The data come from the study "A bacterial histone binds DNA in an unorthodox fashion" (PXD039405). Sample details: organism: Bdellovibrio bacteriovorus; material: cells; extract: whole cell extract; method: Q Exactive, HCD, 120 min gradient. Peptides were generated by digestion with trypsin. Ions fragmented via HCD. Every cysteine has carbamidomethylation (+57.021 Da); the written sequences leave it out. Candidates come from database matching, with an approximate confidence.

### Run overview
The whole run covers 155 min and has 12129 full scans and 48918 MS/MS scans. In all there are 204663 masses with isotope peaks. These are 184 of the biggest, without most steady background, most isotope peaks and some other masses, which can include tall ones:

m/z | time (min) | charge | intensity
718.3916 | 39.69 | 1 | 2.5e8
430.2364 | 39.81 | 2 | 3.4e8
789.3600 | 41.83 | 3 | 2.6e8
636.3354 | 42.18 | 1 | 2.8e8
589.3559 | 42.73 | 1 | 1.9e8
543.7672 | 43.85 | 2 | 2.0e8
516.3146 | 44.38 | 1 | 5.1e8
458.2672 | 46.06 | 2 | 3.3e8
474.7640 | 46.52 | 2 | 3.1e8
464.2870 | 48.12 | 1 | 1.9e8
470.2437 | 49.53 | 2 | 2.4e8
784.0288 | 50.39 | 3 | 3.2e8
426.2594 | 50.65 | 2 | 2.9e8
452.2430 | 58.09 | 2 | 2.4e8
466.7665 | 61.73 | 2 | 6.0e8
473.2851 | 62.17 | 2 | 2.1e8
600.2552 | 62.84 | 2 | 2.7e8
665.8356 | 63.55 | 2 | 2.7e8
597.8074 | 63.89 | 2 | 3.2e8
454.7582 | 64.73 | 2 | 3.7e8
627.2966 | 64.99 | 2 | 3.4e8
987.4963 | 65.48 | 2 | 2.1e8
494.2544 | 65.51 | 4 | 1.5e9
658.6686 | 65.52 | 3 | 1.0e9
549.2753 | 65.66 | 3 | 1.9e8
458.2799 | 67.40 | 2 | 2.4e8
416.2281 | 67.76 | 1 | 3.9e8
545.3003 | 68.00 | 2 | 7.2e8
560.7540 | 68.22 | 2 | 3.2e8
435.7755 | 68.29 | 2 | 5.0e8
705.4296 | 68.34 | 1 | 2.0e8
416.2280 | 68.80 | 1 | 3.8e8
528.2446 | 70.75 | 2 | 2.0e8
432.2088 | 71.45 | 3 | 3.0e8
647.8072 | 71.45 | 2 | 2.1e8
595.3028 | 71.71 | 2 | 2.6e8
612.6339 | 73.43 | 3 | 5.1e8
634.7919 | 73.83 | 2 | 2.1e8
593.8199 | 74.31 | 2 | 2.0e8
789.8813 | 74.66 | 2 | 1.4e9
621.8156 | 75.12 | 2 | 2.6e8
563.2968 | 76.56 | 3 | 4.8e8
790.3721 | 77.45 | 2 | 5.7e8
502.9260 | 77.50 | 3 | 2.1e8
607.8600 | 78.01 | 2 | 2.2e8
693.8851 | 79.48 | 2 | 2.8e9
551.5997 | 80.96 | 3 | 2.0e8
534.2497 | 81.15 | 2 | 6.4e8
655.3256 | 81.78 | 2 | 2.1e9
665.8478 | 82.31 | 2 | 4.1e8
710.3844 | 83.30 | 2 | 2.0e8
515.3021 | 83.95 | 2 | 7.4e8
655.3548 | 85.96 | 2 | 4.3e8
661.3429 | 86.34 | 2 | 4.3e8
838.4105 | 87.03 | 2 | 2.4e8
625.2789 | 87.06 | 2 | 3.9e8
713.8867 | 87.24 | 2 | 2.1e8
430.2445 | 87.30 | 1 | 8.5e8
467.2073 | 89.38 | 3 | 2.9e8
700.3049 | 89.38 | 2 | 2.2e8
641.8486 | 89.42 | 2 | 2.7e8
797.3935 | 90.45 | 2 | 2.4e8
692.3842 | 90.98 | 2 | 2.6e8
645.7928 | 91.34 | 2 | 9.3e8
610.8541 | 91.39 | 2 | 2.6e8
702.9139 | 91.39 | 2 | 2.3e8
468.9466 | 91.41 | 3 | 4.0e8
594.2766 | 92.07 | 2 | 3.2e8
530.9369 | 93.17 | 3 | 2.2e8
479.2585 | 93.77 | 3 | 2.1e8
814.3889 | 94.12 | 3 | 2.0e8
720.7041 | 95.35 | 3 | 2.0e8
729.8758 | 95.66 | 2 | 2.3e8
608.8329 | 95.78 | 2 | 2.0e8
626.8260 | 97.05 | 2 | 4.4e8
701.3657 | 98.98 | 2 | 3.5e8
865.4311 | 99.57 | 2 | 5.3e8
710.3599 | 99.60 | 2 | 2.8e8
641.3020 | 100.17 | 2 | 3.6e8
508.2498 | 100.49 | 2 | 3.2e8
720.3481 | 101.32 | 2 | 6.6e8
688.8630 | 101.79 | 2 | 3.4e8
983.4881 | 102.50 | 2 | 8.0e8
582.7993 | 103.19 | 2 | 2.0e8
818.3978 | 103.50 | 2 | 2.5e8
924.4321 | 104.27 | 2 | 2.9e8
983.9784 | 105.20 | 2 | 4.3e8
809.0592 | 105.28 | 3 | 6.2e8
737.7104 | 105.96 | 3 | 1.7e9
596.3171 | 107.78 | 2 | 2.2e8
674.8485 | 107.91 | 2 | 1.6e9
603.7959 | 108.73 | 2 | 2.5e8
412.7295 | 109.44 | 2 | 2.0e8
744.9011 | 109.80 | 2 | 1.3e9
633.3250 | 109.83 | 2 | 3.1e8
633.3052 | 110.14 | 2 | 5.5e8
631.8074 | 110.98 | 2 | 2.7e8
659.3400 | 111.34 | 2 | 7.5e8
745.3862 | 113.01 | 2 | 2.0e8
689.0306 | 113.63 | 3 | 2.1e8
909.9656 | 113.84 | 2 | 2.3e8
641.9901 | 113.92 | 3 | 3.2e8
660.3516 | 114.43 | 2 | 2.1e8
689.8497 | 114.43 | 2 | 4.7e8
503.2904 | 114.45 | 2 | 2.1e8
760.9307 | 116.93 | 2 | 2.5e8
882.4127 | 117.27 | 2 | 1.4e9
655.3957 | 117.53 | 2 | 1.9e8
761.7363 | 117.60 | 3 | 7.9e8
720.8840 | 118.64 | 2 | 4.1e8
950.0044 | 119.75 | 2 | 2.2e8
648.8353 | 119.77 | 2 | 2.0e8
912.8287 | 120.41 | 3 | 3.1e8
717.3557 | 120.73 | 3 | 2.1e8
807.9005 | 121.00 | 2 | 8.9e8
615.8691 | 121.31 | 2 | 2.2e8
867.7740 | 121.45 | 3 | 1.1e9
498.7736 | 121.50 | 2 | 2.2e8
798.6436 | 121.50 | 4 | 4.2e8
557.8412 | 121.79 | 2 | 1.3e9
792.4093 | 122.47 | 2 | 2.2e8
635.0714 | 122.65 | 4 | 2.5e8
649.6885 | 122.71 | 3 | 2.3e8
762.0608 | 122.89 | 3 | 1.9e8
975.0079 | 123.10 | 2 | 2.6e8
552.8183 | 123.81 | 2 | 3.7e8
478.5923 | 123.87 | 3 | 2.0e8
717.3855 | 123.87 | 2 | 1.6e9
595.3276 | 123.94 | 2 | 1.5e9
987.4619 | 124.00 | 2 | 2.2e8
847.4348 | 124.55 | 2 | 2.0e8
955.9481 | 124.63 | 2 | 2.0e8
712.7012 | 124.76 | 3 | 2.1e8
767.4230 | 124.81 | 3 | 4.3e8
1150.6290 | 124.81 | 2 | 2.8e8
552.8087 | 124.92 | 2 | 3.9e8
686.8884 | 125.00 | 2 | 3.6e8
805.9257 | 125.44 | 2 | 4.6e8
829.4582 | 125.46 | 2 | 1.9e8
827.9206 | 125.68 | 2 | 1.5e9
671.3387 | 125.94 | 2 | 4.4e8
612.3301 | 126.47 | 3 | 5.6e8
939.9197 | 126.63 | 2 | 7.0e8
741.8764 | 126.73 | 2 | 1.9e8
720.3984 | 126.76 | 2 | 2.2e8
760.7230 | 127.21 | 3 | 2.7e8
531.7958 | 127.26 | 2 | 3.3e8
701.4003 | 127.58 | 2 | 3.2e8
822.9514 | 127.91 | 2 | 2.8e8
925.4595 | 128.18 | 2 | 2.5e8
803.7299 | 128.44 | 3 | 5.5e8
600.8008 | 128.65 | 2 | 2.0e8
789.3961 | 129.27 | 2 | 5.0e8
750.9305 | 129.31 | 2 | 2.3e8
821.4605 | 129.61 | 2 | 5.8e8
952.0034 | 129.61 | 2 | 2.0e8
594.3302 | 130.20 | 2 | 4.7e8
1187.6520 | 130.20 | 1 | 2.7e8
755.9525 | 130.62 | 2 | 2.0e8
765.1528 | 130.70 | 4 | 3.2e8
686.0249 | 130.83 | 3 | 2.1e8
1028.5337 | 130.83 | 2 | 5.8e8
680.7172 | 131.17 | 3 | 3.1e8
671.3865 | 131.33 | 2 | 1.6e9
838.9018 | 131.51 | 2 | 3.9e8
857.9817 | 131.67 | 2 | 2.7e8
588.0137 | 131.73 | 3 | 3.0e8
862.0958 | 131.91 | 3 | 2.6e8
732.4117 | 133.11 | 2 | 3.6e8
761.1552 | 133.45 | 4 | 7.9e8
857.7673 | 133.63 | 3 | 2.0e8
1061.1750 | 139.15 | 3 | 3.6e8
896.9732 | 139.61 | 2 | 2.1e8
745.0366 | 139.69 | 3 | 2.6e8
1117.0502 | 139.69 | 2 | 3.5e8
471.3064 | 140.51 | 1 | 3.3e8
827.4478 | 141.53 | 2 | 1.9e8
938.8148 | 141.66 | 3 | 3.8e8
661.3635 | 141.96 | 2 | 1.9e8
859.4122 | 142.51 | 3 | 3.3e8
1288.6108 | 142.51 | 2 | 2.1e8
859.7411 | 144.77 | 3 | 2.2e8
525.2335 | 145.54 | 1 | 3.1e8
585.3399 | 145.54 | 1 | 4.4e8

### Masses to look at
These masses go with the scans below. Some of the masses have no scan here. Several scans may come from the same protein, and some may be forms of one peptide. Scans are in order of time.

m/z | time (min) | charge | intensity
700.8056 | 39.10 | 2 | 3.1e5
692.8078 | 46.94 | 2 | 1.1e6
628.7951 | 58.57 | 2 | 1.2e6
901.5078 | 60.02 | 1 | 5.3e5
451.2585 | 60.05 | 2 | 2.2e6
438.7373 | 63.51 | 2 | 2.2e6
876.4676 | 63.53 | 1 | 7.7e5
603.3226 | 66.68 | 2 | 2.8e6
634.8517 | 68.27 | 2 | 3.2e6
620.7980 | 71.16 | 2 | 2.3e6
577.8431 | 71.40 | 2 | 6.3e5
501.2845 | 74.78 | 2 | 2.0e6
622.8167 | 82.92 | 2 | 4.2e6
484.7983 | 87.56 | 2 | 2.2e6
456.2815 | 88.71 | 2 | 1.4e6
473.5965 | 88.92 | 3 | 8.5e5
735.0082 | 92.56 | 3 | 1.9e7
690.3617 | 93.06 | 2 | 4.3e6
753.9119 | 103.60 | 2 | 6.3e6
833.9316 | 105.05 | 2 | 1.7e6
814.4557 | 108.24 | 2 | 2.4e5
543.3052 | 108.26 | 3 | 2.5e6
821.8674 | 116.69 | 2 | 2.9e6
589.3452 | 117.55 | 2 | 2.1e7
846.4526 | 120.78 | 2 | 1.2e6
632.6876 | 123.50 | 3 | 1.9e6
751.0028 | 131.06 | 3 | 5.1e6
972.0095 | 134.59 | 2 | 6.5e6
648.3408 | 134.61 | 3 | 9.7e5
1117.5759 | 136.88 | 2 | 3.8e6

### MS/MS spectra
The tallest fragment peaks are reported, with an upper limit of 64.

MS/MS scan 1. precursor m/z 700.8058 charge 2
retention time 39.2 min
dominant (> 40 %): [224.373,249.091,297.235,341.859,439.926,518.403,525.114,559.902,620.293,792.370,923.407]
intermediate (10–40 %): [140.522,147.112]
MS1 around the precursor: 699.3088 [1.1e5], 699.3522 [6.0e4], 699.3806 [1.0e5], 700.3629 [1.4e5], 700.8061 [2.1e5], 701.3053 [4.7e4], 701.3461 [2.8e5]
Peak annotations:
y8 792.370
y9 923.407
y6 620.293
b2 249.091
y1 147.112
Top candidate: M(ox)TTQMTASGAEEK
Confidence: probable

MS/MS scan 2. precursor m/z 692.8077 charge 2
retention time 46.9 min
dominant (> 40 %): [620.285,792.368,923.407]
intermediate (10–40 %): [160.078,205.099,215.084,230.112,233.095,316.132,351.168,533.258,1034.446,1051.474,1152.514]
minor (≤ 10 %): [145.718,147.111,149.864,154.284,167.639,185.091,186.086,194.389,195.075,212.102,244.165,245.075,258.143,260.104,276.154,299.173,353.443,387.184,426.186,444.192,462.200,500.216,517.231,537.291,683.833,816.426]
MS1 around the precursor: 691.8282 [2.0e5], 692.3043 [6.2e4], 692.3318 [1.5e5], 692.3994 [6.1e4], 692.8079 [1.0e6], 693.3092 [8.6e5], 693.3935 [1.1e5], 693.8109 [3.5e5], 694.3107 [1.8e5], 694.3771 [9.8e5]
Against scan 1, the neutral mass is about 16.00 Da lighter. Shared peaks include that scan's y1, y6, y8 and y9. Moved by the same mass: scan 1's b2 to 233.095.
Peak annotations:
y8 792.368
y9 923.407
y6 620.285
int(TQ) 230.112
b2 233.095
b3-H2O 316.132
y11 1152.514
y10-NH3 1034.446
a2 205.099
b2-H2O 215.084
y5 533.258
y10 1051.474
int(TQ-H2O) 212.102
y10-H2O++ 517.231
y1 147.111
y3-H2O 387.184
y2-H2O 258.143
y2 276.154
b4 462.200
b4-H2O 444.192
int(QM) 260.104
Top candidate: MTTQMTASGAEEK
Confidence: confident

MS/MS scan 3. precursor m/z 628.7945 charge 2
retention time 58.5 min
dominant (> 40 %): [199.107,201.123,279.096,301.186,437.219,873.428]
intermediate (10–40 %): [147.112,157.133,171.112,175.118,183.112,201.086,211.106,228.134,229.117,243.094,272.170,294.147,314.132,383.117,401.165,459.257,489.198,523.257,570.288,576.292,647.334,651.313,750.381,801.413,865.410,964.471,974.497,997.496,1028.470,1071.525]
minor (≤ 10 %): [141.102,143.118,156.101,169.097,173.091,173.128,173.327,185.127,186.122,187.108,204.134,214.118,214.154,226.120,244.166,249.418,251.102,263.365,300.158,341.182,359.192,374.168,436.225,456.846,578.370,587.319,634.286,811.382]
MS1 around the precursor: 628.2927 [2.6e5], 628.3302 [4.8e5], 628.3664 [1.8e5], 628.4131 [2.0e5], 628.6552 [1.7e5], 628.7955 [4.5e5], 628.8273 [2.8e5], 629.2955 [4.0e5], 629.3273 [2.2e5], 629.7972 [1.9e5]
Peak annotations:
a2 201.123
y3-CH4SO 301.186
y6 651.313
y9 1028.470
y5 523.257
b2 229.117
y1 147.112
y9-CH4SO 964.471
y8 865.410
y7 750.381
y5-CH4SO 459.257
b4-H2O 489.198
y8-CH4SO 801.413
b2-H2O 211.106
y2 294.147
y6-NH3 634.286
y4 436.225
b3-H2O 374.168
Top candidate: EVYDVQSAAM(ox)K
Confidence: confident

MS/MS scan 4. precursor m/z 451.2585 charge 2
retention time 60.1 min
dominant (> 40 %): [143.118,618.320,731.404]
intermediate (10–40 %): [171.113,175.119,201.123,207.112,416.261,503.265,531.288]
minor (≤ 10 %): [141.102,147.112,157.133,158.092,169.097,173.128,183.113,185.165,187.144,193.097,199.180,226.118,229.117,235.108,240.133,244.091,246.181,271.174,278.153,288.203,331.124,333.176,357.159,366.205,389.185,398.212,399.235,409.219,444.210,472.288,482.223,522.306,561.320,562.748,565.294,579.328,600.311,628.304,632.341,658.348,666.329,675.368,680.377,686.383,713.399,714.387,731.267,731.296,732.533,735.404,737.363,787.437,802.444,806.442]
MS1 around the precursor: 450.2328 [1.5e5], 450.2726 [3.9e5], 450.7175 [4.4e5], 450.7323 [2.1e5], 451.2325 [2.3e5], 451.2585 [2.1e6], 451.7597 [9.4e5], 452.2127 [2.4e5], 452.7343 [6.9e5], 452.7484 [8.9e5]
Peak annotations:
y6 731.404
y5 618.320
a2 143.118
b2 171.113
y3 416.261
y4 531.288
int(LS) 201.123
y1 175.119
int(LSDQ) 444.210
int(LS-CO) 173.128
y6-H2O 713.399
int(SDQ) 331.124
int(DQ) 244.091
y1-NH3 158.092
y3-NH3 399.235
y2 288.203
int(LS-H2O) 183.113
y2-NH3 271.174
y6++ 366.205
y5-H2O 600.311
Top candidate: AVLSDQIR
Confidence: confident

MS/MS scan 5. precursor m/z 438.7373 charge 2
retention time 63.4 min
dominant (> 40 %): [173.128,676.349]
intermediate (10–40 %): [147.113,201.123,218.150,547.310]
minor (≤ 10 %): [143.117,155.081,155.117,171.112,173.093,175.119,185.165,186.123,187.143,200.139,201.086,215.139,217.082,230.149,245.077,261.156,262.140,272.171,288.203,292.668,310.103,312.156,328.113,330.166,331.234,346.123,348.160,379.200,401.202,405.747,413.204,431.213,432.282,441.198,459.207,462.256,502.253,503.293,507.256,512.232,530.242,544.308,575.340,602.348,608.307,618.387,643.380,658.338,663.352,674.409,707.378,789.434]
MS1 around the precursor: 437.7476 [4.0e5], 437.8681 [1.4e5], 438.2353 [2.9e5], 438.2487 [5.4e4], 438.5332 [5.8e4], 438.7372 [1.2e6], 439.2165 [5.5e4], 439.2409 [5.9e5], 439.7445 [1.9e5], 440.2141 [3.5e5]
Peak annotations:
a2 173.128
y6 676.349
b2 201.123
y2 218.150
y5 547.310
y1 147.113
y4 432.282
int(TL-CO) 187.143
int(EDT) 346.123
y6-H2O 658.338
int(EDT-H2O) 328.113
int(TL) 215.139
y3 331.234
int(LEDT) 459.207
b3-H2O 312.156
int(ED) 245.077
b3 330.166
y7 789.434
int(DTLA) 401.202
y2-H2O 200.139
int(DT) 217.082
Top candidate: SLEDTLAK
Confidence: confident

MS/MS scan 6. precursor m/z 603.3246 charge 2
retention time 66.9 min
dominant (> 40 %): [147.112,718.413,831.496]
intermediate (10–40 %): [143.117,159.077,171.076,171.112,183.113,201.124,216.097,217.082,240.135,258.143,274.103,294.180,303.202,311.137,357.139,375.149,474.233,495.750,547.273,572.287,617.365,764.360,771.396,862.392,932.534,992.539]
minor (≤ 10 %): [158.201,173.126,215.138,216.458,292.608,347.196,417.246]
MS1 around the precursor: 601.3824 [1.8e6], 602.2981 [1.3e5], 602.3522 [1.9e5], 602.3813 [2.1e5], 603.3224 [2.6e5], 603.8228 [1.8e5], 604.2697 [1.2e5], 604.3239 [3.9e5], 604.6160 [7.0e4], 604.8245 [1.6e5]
Peak annotations:
y7 718.413
y8 831.496
y1 147.112
b3 274.103
y6 617.365
b4-H2O 357.139
int(SI) 201.124
y9 932.534
b8-H2O 771.396
b2 159.077
int(SI-H2O) 183.113
y3 303.202
int(DT) 217.082
b4 375.149
y4 417.246
int(TI) 215.138
Top candidate: TGDTITSINGVK
Confidence: confident

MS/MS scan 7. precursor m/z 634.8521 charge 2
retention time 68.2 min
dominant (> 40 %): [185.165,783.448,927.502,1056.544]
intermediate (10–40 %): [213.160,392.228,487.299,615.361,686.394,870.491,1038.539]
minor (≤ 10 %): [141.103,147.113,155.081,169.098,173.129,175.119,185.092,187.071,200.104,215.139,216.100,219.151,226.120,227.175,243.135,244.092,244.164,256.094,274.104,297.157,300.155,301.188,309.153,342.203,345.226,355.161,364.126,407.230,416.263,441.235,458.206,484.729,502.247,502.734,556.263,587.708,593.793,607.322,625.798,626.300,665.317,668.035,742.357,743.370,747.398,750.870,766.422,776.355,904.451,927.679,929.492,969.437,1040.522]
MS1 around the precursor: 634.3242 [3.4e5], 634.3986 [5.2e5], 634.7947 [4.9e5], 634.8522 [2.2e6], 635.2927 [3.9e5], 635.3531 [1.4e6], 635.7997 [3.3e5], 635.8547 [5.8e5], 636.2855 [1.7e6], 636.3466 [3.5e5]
Peak annotations:
y8 783.448
y11 1056.544
a2 185.165
y10 927.502
b2 213.160
y11-H2O 1038.539
y8++ 392.228
y7 686.394
y5 487.299
y6 615.361
int(EGS-H2O) 256.094
y4 416.263
y3 345.226
int(IE-CO) 215.139
y1 175.119
b3 342.203
int(IE) 243.135
int(PAQ) 297.157
int(EGS) 274.104
y8-NH3 766.422
int(PA) 169.098
int(AQ) 200.104
int(PA-CO) 141.103
int(IEG) 300.155
int(SP) 185.092
int(EG) 187.071
Top candidate: VIEGSPAQAAGLR
Confidence: confident

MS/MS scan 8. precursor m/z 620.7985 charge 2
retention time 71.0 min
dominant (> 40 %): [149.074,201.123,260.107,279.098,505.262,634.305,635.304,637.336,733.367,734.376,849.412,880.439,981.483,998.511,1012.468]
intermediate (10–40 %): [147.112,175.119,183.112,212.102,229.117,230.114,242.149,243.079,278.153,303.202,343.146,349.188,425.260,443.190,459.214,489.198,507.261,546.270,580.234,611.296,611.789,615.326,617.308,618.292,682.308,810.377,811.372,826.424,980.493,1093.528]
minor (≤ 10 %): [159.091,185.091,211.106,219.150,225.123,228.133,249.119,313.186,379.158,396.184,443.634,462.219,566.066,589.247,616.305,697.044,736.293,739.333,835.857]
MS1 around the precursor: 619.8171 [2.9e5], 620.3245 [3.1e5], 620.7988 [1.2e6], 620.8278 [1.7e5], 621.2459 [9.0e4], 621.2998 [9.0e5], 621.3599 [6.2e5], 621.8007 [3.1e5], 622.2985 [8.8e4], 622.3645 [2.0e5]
Relative to scan 3, this peptide measures about 15.99 Da lighter. Shared peaks include scan 3's b2 and y1. Moved by the same mass: scan 3's y2 to 278.153, y5 to 507.261, y7 to 734.376, y8 to 849.412, y9 to 1012.468.
Peak annotations:
a2 201.123
y7 734.376
y9 1012.468
y8 849.412
y1 147.112
b2 229.117
y5 507.261
parent-H2O++ 611.789
int(SAA) 230.114
b4-H2O 489.198
int(SAA-H2O) 212.102
y6-H2O 617.308
y3 349.188
y6-NH3 618.292
y2 278.153
y10-H2O 1093.528
b2-H2O 211.106
Top candidate: EVYDVQSAAMK
Confidence: confident

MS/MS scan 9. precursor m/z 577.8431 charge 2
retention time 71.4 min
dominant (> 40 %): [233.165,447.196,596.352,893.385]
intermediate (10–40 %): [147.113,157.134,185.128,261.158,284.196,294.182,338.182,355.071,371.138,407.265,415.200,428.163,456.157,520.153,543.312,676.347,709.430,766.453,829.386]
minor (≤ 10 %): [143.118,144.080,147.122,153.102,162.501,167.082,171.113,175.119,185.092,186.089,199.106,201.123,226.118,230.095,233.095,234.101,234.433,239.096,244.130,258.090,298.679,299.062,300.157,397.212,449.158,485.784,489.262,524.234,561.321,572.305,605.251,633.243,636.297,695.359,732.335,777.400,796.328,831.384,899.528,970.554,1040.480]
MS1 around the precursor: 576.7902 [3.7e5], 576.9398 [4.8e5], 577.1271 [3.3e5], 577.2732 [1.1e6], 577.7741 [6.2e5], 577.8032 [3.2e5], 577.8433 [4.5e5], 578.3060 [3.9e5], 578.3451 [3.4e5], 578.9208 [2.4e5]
Peak annotations:
y5 543.312
a2 157.134
y1 147.113
b2 185.128
b7 709.430
y9 970.554
y8 899.528
y2-H2O 244.130
y9++ 485.784
Top candidate: ALADLKPLADK
Confidence: unlikely

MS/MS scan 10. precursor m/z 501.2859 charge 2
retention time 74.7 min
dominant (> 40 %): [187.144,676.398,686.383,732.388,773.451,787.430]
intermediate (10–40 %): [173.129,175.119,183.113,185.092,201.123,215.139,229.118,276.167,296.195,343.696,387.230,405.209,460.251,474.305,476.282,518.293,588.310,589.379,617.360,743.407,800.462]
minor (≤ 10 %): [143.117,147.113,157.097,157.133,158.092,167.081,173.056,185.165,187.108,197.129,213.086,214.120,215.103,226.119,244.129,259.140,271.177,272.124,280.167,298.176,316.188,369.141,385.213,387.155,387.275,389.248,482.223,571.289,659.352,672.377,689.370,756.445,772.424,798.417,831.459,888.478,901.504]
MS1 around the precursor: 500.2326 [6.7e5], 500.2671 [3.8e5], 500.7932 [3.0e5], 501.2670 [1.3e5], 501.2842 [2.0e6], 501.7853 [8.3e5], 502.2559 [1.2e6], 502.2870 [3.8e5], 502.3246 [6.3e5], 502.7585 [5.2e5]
Peak annotations:
y6 676.398
y7 773.451
y7++ 387.230
y4 476.282
y1 175.119
a2 201.123
b2 229.118
y8 888.478
y2-NH3 271.177
a3 298.176
y3 389.248
y1-NH3 158.092
Top candidate: IDPSISTIR
Confidence: confident
Probable second peptide in the scan: VTLVQGIDR, charge 2, m/z 500.79; its peaks: y4 460.251, y5 588.310, y7 800.462, y8 901.504

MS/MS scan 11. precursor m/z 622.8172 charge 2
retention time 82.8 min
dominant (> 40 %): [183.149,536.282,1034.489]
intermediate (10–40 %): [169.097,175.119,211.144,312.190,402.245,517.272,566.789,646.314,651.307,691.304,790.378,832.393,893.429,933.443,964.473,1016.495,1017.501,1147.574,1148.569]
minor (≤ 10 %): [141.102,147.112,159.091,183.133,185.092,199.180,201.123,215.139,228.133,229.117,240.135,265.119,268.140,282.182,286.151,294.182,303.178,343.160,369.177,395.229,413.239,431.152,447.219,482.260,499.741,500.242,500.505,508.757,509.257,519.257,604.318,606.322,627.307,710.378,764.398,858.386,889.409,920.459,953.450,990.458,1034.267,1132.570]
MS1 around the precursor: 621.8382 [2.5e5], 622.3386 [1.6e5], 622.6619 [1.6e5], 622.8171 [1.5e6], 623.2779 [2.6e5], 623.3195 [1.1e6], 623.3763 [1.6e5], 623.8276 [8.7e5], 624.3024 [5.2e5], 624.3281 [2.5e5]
Peak annotations:
y8 1034.489
a2 183.149
b2 211.144
y7 933.443
y6 832.393
y5 646.314
y3 402.245
y4 517.272
y9 isotope 1148.569
y9 1147.574
y1 175.119
b3 312.190
W immonium 159.091
b3-H2O 294.182
y4-NH3 500.242
y2 303.178
int(VQ) 228.133
y2-NH3 286.151
int(IT) 215.139
b4-H2O 395.229
int(DVQ) 343.160
b4 413.239
Top candidate: PITTWEDVQR
Confidence: confident

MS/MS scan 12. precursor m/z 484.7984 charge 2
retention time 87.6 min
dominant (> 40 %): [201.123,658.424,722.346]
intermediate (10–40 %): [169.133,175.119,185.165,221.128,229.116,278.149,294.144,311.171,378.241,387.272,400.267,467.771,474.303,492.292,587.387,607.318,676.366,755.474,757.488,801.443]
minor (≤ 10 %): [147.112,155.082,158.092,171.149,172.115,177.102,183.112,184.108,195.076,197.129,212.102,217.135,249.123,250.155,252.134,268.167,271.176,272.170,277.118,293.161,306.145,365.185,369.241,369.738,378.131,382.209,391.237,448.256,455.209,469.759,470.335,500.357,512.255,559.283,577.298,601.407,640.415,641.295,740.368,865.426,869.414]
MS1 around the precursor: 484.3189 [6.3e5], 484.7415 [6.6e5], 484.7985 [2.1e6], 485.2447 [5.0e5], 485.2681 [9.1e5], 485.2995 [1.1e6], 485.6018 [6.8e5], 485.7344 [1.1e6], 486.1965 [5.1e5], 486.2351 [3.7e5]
Peak annotations:
y6 658.424
y4 474.303
y7 757.488
y5 587.387
y1 175.119
b3-NH3 294.144
b3 311.171
y3 387.272
b2 212.102
b2-NH3 195.076
b4-NH3 365.185
y6-H2O 640.415
b3-H2O 293.161
y2-NH3 271.176
b4 382.209
int(PVA) 268.167
y1-NH3 158.092
a2 184.108
Top candidate: NPVALSVLR
Confidence: confident

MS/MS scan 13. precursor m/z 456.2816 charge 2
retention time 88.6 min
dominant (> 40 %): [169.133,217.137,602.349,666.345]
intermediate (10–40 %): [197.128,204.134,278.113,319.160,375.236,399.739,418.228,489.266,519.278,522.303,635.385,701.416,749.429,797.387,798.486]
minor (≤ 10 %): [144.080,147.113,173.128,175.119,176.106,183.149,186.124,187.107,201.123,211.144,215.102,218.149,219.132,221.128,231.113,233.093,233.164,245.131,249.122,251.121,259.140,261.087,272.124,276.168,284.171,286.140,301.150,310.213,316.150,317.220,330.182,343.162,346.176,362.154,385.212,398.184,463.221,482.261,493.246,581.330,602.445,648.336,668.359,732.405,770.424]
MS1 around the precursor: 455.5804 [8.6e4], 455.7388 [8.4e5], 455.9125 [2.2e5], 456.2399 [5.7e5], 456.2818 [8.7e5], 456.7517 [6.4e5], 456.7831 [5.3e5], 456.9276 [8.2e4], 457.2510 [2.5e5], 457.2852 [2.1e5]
Peak annotations:
y6 602.349
y8++ 399.739
y7 701.416
y5 489.266
y1 147.113
y2-NH3 201.123
int(PVLGD) 482.261
y3 317.220
a2 183.149
int(LGD) 286.140
b2 211.144
y2 218.149
b3 310.213
int(PVLGDV) 581.330
int(GDVA) 343.162
int(GDV) 272.124
Top candidate: IPVLGDVAK
Confidence: confident
Probable second peptide in the scan: YNLFVTR, charge 2, m/z 456.75; its peaks: y1 175.119, y2 276.168, b2 278.113, y3 375.236, y4 522.303, y5 635.385, y6 749.429

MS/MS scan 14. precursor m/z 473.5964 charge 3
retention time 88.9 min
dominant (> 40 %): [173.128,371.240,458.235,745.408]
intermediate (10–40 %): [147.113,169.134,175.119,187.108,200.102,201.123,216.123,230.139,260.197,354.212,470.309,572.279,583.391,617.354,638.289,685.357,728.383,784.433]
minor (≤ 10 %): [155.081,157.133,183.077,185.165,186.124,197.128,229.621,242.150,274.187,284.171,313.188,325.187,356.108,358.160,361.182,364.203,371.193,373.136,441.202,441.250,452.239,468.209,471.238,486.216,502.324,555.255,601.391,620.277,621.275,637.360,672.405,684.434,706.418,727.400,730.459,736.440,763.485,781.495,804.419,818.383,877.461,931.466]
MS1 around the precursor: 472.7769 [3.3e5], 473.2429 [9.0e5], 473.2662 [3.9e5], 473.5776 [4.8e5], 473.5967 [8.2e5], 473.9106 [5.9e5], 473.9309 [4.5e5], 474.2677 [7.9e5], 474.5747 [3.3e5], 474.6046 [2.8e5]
Peak annotations:
y3 371.240
y1 175.119
y4 470.309
y5 583.391
b6 638.289
y3-NH3 354.212
y6 684.434
y7 781.495
y3++ 186.124
b8-H2O 818.383
b6-H2O 620.277
b9-H2O 931.466
y7-H2O 763.485
y2 274.187
Top candidate: NN(deam)GHTLPTLVPVR
Confidence: possible
Runners-up: N(deam)NGHTLPTLVPVR (possible)
These differ only in where the modification sits.

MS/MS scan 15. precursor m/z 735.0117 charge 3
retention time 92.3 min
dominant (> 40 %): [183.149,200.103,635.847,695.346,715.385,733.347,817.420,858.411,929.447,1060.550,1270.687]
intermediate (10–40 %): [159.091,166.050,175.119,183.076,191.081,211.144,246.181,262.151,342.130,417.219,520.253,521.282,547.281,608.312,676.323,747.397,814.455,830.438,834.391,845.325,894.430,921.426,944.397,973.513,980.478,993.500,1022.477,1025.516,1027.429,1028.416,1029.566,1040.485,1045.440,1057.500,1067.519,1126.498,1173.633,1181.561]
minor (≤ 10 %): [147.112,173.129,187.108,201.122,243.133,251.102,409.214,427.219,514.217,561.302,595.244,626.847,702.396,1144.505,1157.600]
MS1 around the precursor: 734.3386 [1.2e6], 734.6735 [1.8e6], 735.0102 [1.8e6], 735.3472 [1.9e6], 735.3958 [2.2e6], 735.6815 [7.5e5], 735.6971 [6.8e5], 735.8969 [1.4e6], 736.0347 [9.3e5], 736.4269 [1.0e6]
Peak annotations:
b7 817.420
y7 733.347
y2 262.151
y8 834.391
y9 921.426
y5 547.281
b9 1067.519
y1 175.119
b10 1181.561
b8 980.478
y10 1022.477
y6 676.323
b7++ 409.214
b6 702.396
Top candidate: FRLEGVDYSNTSTGEGLDSR
Confidence: confident
Probable second peptide in the scan: AQPISNEELLEVK, charge 2, m/z 735.40; its peaks: y1 147.112, b2 200.103, y2 246.181, y8 973.513, y9 1060.550, y10 1173.633, y11 1270.687

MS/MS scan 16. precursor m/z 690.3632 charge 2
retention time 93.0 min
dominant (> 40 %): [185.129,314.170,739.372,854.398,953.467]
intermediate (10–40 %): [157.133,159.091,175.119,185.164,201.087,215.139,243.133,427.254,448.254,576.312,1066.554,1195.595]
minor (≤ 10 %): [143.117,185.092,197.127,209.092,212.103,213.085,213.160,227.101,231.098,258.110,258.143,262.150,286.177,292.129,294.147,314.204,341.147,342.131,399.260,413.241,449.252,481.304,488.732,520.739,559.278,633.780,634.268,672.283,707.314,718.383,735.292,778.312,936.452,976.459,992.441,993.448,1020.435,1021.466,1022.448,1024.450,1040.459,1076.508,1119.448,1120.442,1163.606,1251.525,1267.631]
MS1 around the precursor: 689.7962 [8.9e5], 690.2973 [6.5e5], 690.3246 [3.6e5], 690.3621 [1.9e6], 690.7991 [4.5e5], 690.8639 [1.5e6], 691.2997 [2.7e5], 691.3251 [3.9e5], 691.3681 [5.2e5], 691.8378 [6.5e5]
Peak annotations:
y7 854.398
y8 953.467
b3 314.170
y6 739.372
b2 185.129
y9 1066.554
a2 157.133
int(EL) 243.133
y10 1195.595
y4 448.254
int(AE) 201.087
int(EL-CO) 215.139
y5 576.312
y1 175.119
b4 427.254
int(LV-CO) 185.164
y2 262.150
int(AELV) 413.241
a4 399.260
int(LV) 213.160
a3 286.177
y5-NH3 559.278
int(YQ) 292.129
Top candidate: LAELVDYQSVSR
Confidence: confident

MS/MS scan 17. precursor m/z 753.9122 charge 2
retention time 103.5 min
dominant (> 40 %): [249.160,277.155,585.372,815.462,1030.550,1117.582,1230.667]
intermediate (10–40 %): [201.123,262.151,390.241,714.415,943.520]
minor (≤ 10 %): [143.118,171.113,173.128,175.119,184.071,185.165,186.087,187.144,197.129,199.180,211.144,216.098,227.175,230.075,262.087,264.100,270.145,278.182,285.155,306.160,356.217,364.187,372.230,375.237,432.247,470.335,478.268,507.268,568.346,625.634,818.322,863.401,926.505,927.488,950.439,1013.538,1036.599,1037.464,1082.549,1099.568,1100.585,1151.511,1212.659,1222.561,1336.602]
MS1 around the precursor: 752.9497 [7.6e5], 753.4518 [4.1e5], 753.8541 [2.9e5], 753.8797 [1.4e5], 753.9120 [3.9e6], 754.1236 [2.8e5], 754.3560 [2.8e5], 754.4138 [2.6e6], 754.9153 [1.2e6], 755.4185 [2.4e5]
Peak annotations:
a2 249.160
y10 1117.582
b2 277.155
y5 585.372
y7 815.462
y9 1030.550
y11 1230.667
y8 943.520
y6 714.415
y2 262.151
int(LS) 201.123
b3 390.241
y10-H2O 1099.568
y1 175.119
y11-H2O 1212.659
int(LL) 227.175
y3 375.237
int(SQ) 216.098
int(LL-CO) 199.180
y5-NH3 568.346
int(PL) 211.144
y9-NH3++ 507.268
int(YLS) 364.187
int(LS-CO) 173.128
b3-H2O 372.230
Top candidate: LYLSSQTEPLLSR
Confidence: confident

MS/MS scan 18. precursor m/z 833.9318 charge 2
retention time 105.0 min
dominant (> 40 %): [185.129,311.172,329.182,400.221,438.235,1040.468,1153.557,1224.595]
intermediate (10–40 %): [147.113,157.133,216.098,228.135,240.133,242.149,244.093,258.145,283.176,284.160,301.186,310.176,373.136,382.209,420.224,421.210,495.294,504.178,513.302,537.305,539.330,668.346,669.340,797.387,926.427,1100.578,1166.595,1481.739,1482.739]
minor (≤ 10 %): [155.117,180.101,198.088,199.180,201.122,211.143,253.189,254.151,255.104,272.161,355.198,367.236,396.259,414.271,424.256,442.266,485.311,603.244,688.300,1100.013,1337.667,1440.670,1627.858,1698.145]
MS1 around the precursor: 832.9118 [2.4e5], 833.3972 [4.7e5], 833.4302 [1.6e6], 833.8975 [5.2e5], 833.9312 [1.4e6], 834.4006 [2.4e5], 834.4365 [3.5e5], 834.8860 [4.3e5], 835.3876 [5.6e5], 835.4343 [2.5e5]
Peak annotations:
y10 1224.595
y8 1040.468
y9 1153.557
b4 329.182
b4-H2O 311.172
b2 185.129
y3 438.235
y2 310.176
a2 157.133
y3-NH3 421.210
y4 537.305
a4 301.186
b6-H2O 495.294
int(AGS) 216.098
b3 242.149
y7 926.427
y3-H2O 420.224
y5 668.346
int(NEEM) 504.178
int(GSL-H2O) 240.133
y13 isotope 1482.739
y13 1481.739
b6 513.302
y6 797.387
y11++ 669.340
int(LN) 228.135
int(NEE) 373.136
y1 147.113
int(GSL) 258.145
int(NE) 244.093
int(SL) 201.122
a6 485.311
a5 414.271
y11 1337.667
b5-H2O 424.256
int(SLA) 272.161
b5 442.266
int(AGS-H2O) 198.088
int(SLA-H2O) 254.151
Top candidate: IAGSLALNEEMVQYK selected as M+1
Confidence: confident

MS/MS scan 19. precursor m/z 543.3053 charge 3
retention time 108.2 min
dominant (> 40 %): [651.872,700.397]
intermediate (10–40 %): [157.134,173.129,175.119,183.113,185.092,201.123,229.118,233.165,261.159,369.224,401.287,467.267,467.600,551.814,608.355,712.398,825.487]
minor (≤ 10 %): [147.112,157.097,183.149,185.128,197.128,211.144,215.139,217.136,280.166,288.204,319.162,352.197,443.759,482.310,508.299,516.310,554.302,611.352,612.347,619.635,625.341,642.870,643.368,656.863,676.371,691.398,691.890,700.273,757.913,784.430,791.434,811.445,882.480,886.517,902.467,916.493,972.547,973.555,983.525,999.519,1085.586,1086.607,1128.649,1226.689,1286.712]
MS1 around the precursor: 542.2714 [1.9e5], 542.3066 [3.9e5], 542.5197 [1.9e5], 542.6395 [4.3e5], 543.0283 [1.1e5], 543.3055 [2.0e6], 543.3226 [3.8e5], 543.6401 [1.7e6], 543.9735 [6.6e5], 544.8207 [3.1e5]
Compared with scan 10, the neutral mass is about 626.34 Da heavier. Shared peaks include scan 10's b2 and y1. Shifted by that mass, divided by the ion's charge: that scan's y7++ to 700.397 (y12++ here).
Peak annotations:
y12++ 700.397
y11++ 651.872
y10++ 608.355
a2 201.123
y12+++ isotope 467.600
y12+++ 467.267
y9++ 551.814
y1 175.119
y3 401.287
b2 229.118
int(PS) 185.092
y13++ 757.913
y12-NH3++ 691.890
int(PS-CO) 157.097
int(TI) 215.139
y12-H2O++ 691.398
y2 288.204
y9-NH3 1085.586
y11-H2O++ isotope 643.368
y11-H2O++ 642.870
y8++ 508.299
y4 516.310
int(TI-H2O) 197.128
y6-NH3 784.430
Top candidate: IDPSISTIREDLIR
Confidence: confident

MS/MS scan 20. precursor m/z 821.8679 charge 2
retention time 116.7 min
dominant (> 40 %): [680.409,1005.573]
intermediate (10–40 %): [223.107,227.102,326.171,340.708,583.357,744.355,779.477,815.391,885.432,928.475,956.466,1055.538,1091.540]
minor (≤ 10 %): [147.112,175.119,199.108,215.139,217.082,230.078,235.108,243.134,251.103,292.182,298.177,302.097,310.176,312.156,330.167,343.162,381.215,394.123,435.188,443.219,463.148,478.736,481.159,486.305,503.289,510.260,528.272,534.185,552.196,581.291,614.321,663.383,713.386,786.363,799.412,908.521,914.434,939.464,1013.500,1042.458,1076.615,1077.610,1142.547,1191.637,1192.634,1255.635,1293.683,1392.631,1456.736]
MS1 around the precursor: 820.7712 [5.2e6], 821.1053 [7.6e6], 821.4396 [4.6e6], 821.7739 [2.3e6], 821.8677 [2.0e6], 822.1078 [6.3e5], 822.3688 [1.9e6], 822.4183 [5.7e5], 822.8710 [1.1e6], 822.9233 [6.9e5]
Peak annotations:
a2 223.107
y7 815.391
y8 928.475
y9 1091.540
y6 744.355
b2 251.103
y3 381.215
y12 1392.631
y5 581.291
y4 510.260
y2 310.176
int(DDA) 302.097
b5-H2O 534.185
b5 552.196
y1 147.112
int(AYAE) 435.188
b4 481.159
int(YDD) 394.123
b4-H2O 463.148
Top candidate: SYDDAYIAYAEAYK
Confidence: confident
Probable second peptide in the scan: QFIIEVDNANLPDR, charge 2, m/z 822.42; its peaks: y1 175.119, y5 614.321, y8 914.434, y9 1013.500, y10 1142.547, y11 1255.635

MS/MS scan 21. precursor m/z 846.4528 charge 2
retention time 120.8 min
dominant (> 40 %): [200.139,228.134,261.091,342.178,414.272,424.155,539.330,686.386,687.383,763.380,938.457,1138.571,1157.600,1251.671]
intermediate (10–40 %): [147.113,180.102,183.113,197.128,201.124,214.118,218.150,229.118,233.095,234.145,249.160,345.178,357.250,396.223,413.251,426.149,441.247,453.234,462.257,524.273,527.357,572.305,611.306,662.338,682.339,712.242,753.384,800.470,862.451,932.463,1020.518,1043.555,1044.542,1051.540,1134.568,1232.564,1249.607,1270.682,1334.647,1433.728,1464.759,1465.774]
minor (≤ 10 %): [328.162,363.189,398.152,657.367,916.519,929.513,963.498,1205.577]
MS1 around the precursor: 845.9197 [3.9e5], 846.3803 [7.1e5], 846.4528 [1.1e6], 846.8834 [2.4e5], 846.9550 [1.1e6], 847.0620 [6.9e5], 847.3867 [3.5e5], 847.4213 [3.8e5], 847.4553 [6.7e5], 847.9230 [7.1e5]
Peak annotations:
a2 200.139
y9 938.457
b2 228.134
y11 1138.571
b4 342.178
y12 1251.671
y1 147.113
y5 611.306
y6 682.339
y7 753.384
int(GGV) 214.118
y4 524.273
y15 isotope 1465.774
y10 1051.540
a5 413.251
y15 1464.759
b5 441.247
int(GQAA) 328.162
Top candidate: NIGGVISIGQAASETFK
Confidence: confident

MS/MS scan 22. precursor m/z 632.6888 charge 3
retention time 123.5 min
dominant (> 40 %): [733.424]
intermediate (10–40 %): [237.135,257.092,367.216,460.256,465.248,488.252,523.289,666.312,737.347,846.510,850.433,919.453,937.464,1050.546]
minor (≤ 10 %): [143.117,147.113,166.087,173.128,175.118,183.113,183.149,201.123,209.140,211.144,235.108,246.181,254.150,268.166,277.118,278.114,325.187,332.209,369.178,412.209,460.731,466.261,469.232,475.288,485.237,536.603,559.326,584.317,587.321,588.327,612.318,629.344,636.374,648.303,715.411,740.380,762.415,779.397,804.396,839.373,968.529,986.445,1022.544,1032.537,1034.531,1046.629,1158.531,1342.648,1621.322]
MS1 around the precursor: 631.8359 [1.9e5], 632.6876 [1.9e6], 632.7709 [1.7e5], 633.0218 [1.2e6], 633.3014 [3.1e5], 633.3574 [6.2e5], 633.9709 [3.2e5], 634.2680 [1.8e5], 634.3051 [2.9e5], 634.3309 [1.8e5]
Peak annotations:
y7 733.424
b9-H2O 919.453
b7 737.347
b10 1050.546
b9 937.464
y5 523.289
y7++ 367.216
int(PLGGY) 488.252
b8 850.433
b6 666.312
y8 846.510
b10-H2O 1032.537
int(IP-CO) 183.149
y6 636.374
y1 147.113
int(GGY) 278.114
int(PLGG) 325.187
int(LS) 201.123
int(LS-CO) 173.128
int(PLGGYV) 587.321
b9++ 469.232
int(LS-H2O) 183.113
y2 246.181
y10 1046.629
b5-H2O 485.237
y4 466.261
int(IP) 211.144
int(PLG) 268.166
int(YA) 235.108
b7++ 369.178
b6-H2O 648.303
Top candidate: KGDTTYALSLIPLGGYVK
Confidence: confident

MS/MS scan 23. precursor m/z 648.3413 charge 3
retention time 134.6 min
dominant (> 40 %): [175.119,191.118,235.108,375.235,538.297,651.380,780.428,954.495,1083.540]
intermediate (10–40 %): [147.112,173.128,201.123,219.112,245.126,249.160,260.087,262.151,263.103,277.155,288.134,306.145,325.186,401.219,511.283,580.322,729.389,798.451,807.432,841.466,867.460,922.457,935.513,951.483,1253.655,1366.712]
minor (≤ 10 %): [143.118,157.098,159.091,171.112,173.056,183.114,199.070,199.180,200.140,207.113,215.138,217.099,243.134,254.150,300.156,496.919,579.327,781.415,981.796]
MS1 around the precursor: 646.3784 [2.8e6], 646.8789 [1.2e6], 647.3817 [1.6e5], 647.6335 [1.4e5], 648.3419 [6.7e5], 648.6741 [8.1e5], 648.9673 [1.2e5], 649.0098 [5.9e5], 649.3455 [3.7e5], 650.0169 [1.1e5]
Peak annotations:
y4 538.297
y8 954.495
y5 651.380
a2 191.118
int(FS) 235.108
y9 1083.540
y3 375.235
y1 175.119
y6 780.428
y7 867.460
int(SL) 201.123
y2 262.151
y11 1253.655
b2 219.112
b3-H2O 288.134
int(SL-CO) 173.128
int(LY-CO) 249.160
b3 306.145
b8-H2O 729.389
y2-NH3 245.126
int(LY) 277.155
y12 1366.712
b4-H2O 401.219
int(LE-CO) 215.138
int(FS-CO) 207.113
int(LG) 171.112
int(GLE) 300.156
int(LG-CO) 143.118
int(LE) 243.134
int(FS-H2O) 217.099
int(SL-H2O) 183.114
Top candidate: AFSLASLGLESSELYLSR
Confidence: confident

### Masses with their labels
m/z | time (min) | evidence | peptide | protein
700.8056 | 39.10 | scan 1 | M(ox)TTQMTASGAEEK | Hypothetical zinc metalloprotease (Q6MGY2)
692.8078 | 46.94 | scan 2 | MTTQMTASGAEEK | Hypothetical zinc metalloprotease (Q6MGY2)
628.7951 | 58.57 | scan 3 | EVYDVQSAAM(ox)K | Uncharacterized protein (Q6MR77)
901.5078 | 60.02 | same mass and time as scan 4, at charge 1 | AVLSDQIR | Uncharacterized protein (Q6MR77)
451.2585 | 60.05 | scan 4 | AVLSDQIR | Uncharacterized protein (Q6MR77)
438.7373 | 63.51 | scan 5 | SLEDTLAK | Hypothetical zinc metalloprotease (Q6MGY2)
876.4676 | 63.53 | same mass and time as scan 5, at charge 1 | SLEDTLAK | Hypothetical zinc metalloprotease (Q6MGY2)
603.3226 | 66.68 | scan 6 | TGDTITSINGVK | Hypothetical zinc metalloprotease (Q6MGY2)
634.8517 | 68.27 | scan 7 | VIEGSPAQAAGLR | Hypothetical zinc metalloprotease (Q6MGY2)
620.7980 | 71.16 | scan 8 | EVYDVQSAAMK | Uncharacterized protein (Q6MR77)
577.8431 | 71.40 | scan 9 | ALADLKPLADK (only a guess) | Uncharacterized protein (Q6MR77), if the peptide is right
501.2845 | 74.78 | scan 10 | IDPSISTIR | Uncharacterized protein (Q6MR77)
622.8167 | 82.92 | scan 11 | PITTWEDVQR | Hypothetical zinc metalloprotease (Q6MGY2)
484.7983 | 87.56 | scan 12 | NPVALSVLR | Hypothetical zinc metalloprotease (Q6MGY2)
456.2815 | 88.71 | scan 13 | IPVLGDVAK | Hypothetical zinc metalloprotease (Q6MGY2)
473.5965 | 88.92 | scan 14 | NN(deam)GHTLPTLVPVR (site uncertain) | Uncharacterized protein (Q6MR77)
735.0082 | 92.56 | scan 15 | FRLEGVDYSNTSTGEGLDSR | Uncharacterized protein (Q6MR77)
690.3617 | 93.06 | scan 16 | LAELVDYQSVSR | Uncharacterized protein (Q6MR77)
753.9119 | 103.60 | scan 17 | LYLSSQTEPLLSR | Uncharacterized protein (Q6MR77)
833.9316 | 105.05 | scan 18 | IAGSLALNEEMVQYK selected as M+1 | Uncharacterized protein (Q6MR77)
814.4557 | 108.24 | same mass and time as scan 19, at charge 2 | IDPSISTIREDLIR | Uncharacterized protein (Q6MR77)
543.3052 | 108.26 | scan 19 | IDPSISTIREDLIR | Uncharacterized protein (Q6MR77)
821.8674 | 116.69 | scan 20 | SYDDAYIAYAEAYK | Uncharacterized protein (Q6MR77)
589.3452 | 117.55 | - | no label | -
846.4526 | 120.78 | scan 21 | NIGGVISIGQAASETFK | Hypothetical zinc metalloprotease (Q6MGY2)
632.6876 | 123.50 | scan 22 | KGDTTYALSLIPLGGYVK | Hypothetical zinc metalloprotease (Q6MGY2)
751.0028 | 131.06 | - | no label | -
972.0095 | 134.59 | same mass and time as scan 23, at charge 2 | AFSLASLGLESSELYLSR | Hypothetical zinc metalloprotease (Q6MGY2)
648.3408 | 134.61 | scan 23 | AFSLASLGLESSELYLSR | Hypothetical zinc metalloprotease (Q6MGY2)
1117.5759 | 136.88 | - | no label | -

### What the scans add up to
- Scans 1, 2, 5, 6, 7, 11, 12, 13, 21, 22 and 23: 10 peptides of Hypothetical zinc metalloprotease (Bd3787, Q6MGY2). These scans cover residues 59-76, 134-142, 164-173, 249-260, 266-273, 309-339, 369-377, 390-402 and 461-477 of its 557 residues.
- Scans 3, 4, 8, 10, 14, 15, 16, 17, 18, 19 and 20: 10 peptides of Uncharacterized protein (Bd0221, Q6MR77). These scans cover residues 91-117, 184-211, 263-275, 283-306, 327-334 and 380-399 of its 417 residues. Scan 9 may belong here too.